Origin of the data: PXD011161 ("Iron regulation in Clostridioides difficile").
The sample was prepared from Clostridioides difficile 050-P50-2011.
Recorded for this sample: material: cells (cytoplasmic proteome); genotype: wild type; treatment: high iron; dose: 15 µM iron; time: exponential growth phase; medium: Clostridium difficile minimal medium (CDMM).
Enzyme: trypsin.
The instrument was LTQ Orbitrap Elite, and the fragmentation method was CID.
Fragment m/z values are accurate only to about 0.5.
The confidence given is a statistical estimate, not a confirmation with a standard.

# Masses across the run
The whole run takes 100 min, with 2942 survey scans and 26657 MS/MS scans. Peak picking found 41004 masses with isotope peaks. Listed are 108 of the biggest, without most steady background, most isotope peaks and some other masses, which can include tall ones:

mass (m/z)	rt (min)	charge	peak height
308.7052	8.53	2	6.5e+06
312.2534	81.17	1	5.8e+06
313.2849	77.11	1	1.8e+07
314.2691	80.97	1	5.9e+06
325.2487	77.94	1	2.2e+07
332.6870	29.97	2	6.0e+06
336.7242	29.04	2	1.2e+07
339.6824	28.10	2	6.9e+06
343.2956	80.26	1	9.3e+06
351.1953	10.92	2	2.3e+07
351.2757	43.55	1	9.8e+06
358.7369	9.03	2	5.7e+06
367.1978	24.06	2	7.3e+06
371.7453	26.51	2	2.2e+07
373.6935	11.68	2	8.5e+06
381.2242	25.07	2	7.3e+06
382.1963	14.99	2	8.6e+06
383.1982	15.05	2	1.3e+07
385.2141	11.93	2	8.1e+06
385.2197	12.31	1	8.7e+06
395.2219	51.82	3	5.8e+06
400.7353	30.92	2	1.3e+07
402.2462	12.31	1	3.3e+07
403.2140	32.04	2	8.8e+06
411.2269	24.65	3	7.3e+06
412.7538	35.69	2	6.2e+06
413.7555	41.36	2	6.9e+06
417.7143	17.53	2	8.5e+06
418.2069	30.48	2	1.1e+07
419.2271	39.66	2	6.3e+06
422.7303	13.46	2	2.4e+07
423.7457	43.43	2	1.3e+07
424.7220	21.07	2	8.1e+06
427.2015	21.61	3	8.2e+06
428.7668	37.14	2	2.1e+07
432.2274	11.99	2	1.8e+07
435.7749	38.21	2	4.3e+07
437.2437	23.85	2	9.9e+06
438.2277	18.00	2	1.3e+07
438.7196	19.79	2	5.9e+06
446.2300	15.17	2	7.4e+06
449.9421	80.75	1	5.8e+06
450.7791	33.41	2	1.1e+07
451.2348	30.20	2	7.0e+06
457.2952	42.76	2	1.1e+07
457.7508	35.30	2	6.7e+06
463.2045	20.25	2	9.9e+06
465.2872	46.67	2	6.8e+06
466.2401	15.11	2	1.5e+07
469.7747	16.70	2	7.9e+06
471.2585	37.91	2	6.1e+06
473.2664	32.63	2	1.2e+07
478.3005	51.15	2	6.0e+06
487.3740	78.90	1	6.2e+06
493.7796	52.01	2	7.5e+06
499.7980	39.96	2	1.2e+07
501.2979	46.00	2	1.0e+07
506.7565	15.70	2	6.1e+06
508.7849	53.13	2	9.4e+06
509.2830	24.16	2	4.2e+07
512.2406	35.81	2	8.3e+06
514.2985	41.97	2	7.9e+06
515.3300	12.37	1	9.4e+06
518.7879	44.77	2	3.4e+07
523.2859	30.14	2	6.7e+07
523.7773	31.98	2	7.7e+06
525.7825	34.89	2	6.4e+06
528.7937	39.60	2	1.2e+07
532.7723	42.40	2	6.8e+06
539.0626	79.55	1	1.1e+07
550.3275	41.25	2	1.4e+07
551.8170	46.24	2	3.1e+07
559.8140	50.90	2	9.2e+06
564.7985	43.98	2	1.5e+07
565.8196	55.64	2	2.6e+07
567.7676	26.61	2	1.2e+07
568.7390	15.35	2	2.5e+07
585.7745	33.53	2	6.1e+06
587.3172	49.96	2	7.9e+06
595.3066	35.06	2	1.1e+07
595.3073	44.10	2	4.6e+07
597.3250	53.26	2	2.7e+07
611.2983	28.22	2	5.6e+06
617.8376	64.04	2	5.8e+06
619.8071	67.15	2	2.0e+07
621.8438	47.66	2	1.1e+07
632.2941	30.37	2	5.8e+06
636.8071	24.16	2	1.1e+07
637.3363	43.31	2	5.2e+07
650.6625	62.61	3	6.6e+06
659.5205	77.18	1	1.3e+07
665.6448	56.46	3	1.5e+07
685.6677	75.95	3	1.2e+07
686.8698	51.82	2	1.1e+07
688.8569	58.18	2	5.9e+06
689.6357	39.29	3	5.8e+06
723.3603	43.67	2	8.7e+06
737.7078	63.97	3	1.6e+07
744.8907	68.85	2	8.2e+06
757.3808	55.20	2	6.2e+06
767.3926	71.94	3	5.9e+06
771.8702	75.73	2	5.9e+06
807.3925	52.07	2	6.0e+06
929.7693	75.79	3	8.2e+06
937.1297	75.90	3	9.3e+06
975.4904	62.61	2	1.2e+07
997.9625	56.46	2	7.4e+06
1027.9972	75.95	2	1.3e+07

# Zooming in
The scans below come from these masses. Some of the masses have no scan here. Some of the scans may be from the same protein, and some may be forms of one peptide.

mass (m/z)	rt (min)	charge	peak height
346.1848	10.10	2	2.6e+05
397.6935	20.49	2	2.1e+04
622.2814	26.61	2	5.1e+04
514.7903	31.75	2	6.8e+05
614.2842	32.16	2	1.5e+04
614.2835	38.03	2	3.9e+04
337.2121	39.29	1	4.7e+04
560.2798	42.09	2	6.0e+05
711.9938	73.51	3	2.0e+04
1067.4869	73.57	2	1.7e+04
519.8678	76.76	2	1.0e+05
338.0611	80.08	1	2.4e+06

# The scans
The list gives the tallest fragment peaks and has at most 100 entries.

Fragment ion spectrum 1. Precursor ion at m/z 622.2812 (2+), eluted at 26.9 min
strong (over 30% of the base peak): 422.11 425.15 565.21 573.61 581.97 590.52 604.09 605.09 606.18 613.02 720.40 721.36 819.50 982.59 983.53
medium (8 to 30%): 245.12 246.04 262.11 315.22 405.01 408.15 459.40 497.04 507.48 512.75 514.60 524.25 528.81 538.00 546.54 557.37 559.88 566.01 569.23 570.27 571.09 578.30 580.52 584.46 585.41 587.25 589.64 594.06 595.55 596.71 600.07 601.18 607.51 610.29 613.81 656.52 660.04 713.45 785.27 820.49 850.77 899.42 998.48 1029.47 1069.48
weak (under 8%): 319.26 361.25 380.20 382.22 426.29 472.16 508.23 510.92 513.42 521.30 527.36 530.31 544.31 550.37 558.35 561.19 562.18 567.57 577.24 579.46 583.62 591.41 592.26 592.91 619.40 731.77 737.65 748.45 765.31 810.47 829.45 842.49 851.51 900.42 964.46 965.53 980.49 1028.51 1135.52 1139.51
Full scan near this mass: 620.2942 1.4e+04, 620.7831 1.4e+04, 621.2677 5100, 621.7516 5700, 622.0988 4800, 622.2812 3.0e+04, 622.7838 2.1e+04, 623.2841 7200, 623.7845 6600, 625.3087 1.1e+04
Proposed peptide: NM[Oxidation]YVNM[Oxidation]NVAR (99%)
Source protein: Fic family protein (KRM00_003712, A0A9Q7T0N7)
Labelled peaks:
ion	m/z
b2-NH3	245.12
y2	246.04
b2	262.11
b3-NH3	408.15
b3	425.15
b3 isotope	426.29
y4	459.40
b4	524.25
y9++	565.21
a5	610.29
precursor-H2O++	613.02
y6	720.40
y6 isotope	721.36
b6	785.27
y7	819.50
y7 isotope	820.49
b7	899.42
y8-H2O	964.46
y8-NH3	965.53
b8-H2O	980.49
y8	982.59
y8 isotope	983.53
b8	998.48
b9	1069.48

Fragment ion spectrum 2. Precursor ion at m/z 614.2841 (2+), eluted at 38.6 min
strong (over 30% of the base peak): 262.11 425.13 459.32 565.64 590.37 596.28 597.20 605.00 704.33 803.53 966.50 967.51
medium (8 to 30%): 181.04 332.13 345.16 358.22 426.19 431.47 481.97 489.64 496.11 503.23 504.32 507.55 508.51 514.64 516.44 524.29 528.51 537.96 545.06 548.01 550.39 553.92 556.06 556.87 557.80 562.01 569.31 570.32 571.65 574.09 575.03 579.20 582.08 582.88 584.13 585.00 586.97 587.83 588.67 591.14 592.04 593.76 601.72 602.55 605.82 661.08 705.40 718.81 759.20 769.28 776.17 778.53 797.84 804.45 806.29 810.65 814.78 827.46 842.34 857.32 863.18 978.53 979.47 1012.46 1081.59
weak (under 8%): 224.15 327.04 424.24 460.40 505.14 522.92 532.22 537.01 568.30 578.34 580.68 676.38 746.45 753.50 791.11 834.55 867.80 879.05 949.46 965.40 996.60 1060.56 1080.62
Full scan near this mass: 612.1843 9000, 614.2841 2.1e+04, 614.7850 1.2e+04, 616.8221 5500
Against scan 1, the neutral mass is about 15.99 Da lighter. The peaks in common include scan 1's b2, b3, b4 and y4. Shifted by that mass: that scan's b6 to 769.28, y6 to 704.33, y7 to 803.53, y8 to 966.50.
Proposed peptide: NM[Oxidation]YVNMNVAR (99%)
Source protein: Fic family protein (KRM00_003712, A0A9Q7T0N7)
Labelled peaks:
ion	m/z
b2	262.11
y3	345.16
b3	425.13
b3 isotope	426.19
y4	459.32
y4 isotope	460.40
b4	524.29
y5	590.37
precursor-H2O++	605.00
y6	704.33
y6 isotope	705.40
b6	769.28
y7	803.53
y7 isotope	804.45
y8-NH3	949.46
b8-NH3	965.40
y8	966.50
y8 isotope	967.51

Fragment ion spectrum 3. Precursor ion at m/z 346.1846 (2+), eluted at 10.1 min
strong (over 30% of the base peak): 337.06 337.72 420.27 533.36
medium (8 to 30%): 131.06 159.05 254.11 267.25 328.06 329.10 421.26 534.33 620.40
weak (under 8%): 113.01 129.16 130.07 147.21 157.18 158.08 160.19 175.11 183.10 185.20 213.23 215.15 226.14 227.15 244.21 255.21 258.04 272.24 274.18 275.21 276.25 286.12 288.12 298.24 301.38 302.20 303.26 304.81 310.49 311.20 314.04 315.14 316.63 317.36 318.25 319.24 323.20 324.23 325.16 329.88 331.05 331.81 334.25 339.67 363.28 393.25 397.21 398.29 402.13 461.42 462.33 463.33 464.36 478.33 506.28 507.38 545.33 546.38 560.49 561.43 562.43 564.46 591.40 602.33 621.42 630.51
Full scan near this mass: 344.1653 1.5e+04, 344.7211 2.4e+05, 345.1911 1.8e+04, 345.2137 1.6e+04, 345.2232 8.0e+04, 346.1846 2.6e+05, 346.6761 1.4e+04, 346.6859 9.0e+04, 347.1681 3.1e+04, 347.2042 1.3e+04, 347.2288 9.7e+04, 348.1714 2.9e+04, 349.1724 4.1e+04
Proposed peptide: ASIGSEK (99%)
Source protein: Fic family protein (KRM00_003712, A0A9Q7T0N7)
Labelled peaks:
ion	m/z
y1-H2O	129.16
a2	131.06
y1	147.21
b2	159.05
b3-H2O	254.11
y5++	267.25
b3	272.24
y2	276.25
b4-H2O	311.20
b4	329.10
precursor-H2O++	337.06
y3	363.28
y4	420.27
y4 isotope	421.26
y5	533.36
y5 isotope	534.33
y6-H2O	602.33
y6	620.40
y6 isotope	621.42

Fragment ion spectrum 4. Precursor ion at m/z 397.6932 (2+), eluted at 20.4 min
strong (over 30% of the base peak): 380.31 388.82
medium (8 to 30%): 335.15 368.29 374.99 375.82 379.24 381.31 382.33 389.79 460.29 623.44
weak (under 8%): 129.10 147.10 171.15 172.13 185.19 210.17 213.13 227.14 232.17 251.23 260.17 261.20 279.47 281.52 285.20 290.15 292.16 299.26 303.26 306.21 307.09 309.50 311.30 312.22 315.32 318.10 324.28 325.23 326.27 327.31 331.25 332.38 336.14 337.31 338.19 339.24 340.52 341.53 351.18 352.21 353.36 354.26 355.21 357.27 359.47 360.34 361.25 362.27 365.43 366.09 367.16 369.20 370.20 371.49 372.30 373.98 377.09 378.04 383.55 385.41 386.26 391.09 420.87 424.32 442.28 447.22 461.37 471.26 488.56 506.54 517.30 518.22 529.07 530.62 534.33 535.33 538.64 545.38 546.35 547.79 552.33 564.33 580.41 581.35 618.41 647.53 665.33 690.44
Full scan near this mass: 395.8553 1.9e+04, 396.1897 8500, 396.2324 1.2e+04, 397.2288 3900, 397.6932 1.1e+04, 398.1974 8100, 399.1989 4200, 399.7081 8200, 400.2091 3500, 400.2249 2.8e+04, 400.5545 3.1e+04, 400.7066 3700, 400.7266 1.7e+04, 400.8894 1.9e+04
Proposed peptide: NGYEVGR (95%)
Source protein: Fic family protein (KRM00_003712, A0A9Q7T0N7)
Labelled peaks:
ion	m/z
b2	172.13
y2	232.17
b3-NH3	318.10
y3	331.25
b3	335.15
precursor-H2O++	388.82
y4-H2O	442.28
b4-NH3	447.22
y4	460.29
y4 isotope	461.37
y5	623.44

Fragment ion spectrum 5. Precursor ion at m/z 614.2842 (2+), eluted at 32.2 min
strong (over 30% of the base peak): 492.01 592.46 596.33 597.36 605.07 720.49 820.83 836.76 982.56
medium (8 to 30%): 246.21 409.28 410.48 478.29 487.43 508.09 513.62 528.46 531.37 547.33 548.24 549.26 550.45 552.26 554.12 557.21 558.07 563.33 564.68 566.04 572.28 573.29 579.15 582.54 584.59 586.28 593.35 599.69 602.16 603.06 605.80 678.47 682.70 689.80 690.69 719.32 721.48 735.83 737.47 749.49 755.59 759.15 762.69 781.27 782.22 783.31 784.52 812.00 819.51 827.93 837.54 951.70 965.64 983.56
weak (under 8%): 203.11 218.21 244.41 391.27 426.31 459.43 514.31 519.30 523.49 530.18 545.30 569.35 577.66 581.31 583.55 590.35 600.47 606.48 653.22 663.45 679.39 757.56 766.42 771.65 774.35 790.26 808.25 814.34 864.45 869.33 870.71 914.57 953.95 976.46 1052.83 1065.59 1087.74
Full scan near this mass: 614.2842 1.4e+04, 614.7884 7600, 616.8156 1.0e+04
Compared with scan 1, this peptide measures about 15.99 Da lighter. The peaks in common include that scan's y4, y6, y7 and y8. Shifted by that mass: scan 1's b3 to 409.28.
Proposed peptide: NMYVNM[Oxidation]NVAR (99%)
Source protein: Fic family protein (KRM00_003712, A0A9Q7T0N7)
Labelled peaks:
ion	m/z
a2	218.21
b2 or y2	246.21
b3-H2O	391.27
b3	409.28
y4	459.43
y8++	492.01
precursor-H2O++	605.07
y5	606.48
y6	720.49
y6 isotope	721.48
y7	819.51
y8	982.56
y8 isotope	983.56

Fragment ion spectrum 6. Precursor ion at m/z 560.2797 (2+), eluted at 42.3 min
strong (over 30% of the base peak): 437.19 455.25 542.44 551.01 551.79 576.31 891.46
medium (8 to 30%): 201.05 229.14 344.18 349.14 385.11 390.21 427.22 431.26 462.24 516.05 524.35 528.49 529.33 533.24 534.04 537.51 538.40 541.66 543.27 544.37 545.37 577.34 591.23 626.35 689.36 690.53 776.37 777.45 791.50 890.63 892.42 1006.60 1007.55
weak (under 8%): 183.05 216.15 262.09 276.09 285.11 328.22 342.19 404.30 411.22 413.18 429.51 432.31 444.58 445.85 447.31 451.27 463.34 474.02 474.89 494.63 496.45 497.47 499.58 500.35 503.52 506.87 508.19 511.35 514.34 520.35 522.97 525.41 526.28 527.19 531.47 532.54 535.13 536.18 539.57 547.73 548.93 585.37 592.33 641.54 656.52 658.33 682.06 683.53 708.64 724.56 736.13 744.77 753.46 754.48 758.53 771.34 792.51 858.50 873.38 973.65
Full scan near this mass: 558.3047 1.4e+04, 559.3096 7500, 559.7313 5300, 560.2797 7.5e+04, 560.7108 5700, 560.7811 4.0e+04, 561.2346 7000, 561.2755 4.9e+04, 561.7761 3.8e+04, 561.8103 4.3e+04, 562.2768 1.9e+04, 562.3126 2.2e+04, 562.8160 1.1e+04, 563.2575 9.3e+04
Proposed peptide: LDDSLNISDK (99%)
Source protein: Fic family protein (KRM00_003712, A0A9Q7T0N7)
Labelled peaks:
ion	m/z
a2	201.05
b2	229.14
y2	262.09
b3	344.18
y3	349.14
b4-H2O	413.18
b4	431.26
y8-H2O++	437.19
y4	462.24
b5-H2O	526.28
b5	544.37
b5 isotope	545.37
precursor-H2O++	551.01
y5	576.31
y5 isotope	577.34
b6	658.33
y6	689.36
y6 isotope	690.53
b7-H2O	753.46
b7	771.34
y7	776.37
y7 isotope	777.45
b8	858.50
y8	891.46
y8 isotope	892.42
y9	1006.60
y9 isotope	1007.55

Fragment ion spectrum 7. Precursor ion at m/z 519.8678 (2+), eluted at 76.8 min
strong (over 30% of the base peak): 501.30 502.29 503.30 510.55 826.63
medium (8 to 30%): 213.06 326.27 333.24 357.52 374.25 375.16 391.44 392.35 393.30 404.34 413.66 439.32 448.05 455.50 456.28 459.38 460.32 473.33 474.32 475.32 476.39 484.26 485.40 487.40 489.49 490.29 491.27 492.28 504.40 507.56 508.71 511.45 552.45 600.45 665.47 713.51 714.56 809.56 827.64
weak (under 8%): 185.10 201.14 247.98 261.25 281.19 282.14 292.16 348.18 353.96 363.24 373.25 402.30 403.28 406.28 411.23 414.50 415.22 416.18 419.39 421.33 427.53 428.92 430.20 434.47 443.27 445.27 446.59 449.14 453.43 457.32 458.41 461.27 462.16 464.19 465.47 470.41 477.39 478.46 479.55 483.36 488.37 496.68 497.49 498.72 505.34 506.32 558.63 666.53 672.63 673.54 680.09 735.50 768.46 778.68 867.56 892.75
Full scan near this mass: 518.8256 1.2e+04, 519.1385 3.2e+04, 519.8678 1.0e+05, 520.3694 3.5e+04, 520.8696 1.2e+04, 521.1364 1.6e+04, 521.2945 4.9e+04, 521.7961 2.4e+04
Proposed peptide: VLILLLLNK (99%)
Source protein: Fic family protein (KRM00_003712, A0A9Q7T0N7)
Labelled peaks:
ion	m/z
a2	185.10
b2	213.06
y2	261.25
b3	326.27
y3	374.25
b4-H2O	421.33
b4	439.32
y4	487.40
y4 isotope	488.37
precursor-H2O++	510.55
b5	552.45
y5	600.45
b6	665.47
b6 isotope	666.53
y6	713.51
y6 isotope	714.56
b7	778.68
y7-NH3	809.56
y7	826.63
y7 isotope	827.64
b8	892.75

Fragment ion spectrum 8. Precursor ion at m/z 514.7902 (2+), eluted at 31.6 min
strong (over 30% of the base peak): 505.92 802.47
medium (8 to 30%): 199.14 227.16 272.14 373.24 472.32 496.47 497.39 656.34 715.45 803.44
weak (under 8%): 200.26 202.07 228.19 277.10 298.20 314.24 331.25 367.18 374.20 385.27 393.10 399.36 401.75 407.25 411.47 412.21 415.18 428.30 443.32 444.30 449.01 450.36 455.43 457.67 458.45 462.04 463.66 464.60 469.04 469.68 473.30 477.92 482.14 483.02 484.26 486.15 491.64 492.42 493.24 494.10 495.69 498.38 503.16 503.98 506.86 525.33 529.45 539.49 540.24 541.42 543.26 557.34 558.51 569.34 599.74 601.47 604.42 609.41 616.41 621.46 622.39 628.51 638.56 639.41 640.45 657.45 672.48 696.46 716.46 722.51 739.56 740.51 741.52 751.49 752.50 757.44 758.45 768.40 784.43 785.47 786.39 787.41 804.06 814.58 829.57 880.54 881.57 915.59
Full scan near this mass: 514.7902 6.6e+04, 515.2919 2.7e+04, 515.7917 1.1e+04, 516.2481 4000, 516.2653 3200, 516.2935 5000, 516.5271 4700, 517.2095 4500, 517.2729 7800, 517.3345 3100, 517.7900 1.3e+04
Proposed peptide: LISNEVTPR (99%)
Source protein: Fic family protein (KRM00_003712, A0A9Q7T0N7)
Labelled peaks:
ion	m/z
a2	199.14
b2	227.16
y2	272.14
b3	314.24
y3	373.24
y3 isotope	374.20
y7++	401.75
y4	472.32
y4 isotope	473.30
precursor-H2O++	505.92
b5-NH3	540.24
b5-NH3 isotope	541.42
b5	557.34
b5 isotope	558.51
y5	601.47
b6-NH3	639.41
b6-NH3 isotope	640.45
b6	656.34
b6 isotope	657.45
y6	715.45
y6 isotope	716.46
b7	757.44
b7 isotope	758.45
y7	802.47
y7 isotope	803.44
y8	915.59

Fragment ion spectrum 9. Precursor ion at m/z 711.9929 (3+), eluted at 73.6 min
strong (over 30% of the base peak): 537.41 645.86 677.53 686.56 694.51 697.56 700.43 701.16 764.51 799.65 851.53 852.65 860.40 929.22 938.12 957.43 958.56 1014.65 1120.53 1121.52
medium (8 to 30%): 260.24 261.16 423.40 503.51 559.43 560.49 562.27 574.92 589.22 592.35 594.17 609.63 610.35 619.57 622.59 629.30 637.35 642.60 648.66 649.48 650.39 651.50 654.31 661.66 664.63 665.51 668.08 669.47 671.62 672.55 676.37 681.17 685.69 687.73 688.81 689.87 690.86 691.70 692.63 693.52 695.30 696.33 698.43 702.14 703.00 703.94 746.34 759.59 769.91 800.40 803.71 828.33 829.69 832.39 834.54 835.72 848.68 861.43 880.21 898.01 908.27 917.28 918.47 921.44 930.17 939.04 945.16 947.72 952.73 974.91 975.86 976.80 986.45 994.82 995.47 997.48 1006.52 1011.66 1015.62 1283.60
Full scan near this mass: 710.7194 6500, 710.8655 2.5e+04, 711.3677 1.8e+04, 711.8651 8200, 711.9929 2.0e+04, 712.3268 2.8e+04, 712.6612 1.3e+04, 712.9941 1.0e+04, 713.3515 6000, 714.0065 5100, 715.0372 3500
Proposed peptide: IFDDSSYEYYSNLNYLK (99%)
Source protein: Fic family protein (KRM00_003712, A0A9Q7T0N7)
Labelled peaks:
ion	m/z
y2	260.24
y3	423.40
y4	537.41
a6	637.35
b10++	642.60
y5	650.39
y6	764.51
b13++	799.65
b7	828.33
y7-NH3	834.54
y7	851.53
y7 isotope	852.65
y14++	880.21
b15++	938.12
b8	957.43
y8	1014.65
y8 isotope	1015.62
b9	1120.53
b9 isotope	1121.52
b10	1283.60

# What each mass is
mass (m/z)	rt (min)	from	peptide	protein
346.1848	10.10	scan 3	ASIGSEK	Fic family protein (A0A9Q7T0N7)
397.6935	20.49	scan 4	NGYEVGR	Fic family protein (A0A9Q7T0N7)
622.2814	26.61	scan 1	NM[Oxidation]YVNM[Oxidation]NVAR	Fic family protein (A0A9Q7T0N7)
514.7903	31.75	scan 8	LISNEVTPR	Fic family protein (A0A9Q7T0N7)
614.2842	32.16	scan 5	NMYVNM[Oxidation]NVAR	Fic family protein (A0A9Q7T0N7)
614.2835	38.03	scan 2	NM[Oxidation]YVNMNVAR	Fic family protein (A0A9Q7T0N7)
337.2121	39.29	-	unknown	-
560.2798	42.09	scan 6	LDDSLNISDK	Fic family protein (A0A9Q7T0N7)
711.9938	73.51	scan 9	IFDDSSYEYYSNLNYLK	Fic family protein (A0A9Q7T0N7)
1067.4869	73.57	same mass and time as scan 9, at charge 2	IFDDSSYEYYSNLNYLK	Fic family protein (A0A9Q7T0N7)
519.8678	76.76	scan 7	VLILLLLNK	Fic family protein (A0A9Q7T0N7)
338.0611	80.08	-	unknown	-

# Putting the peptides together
- Scans 1, 2, 3, 4, 5, 6, 7, 8 and 9: 7 peptides of Fic family protein (KRM00_003712, A0A9Q7T0N7). These scans cover residues 11-20, 74-82, 206-221, 228-251 and 272-281 of its 346 residues.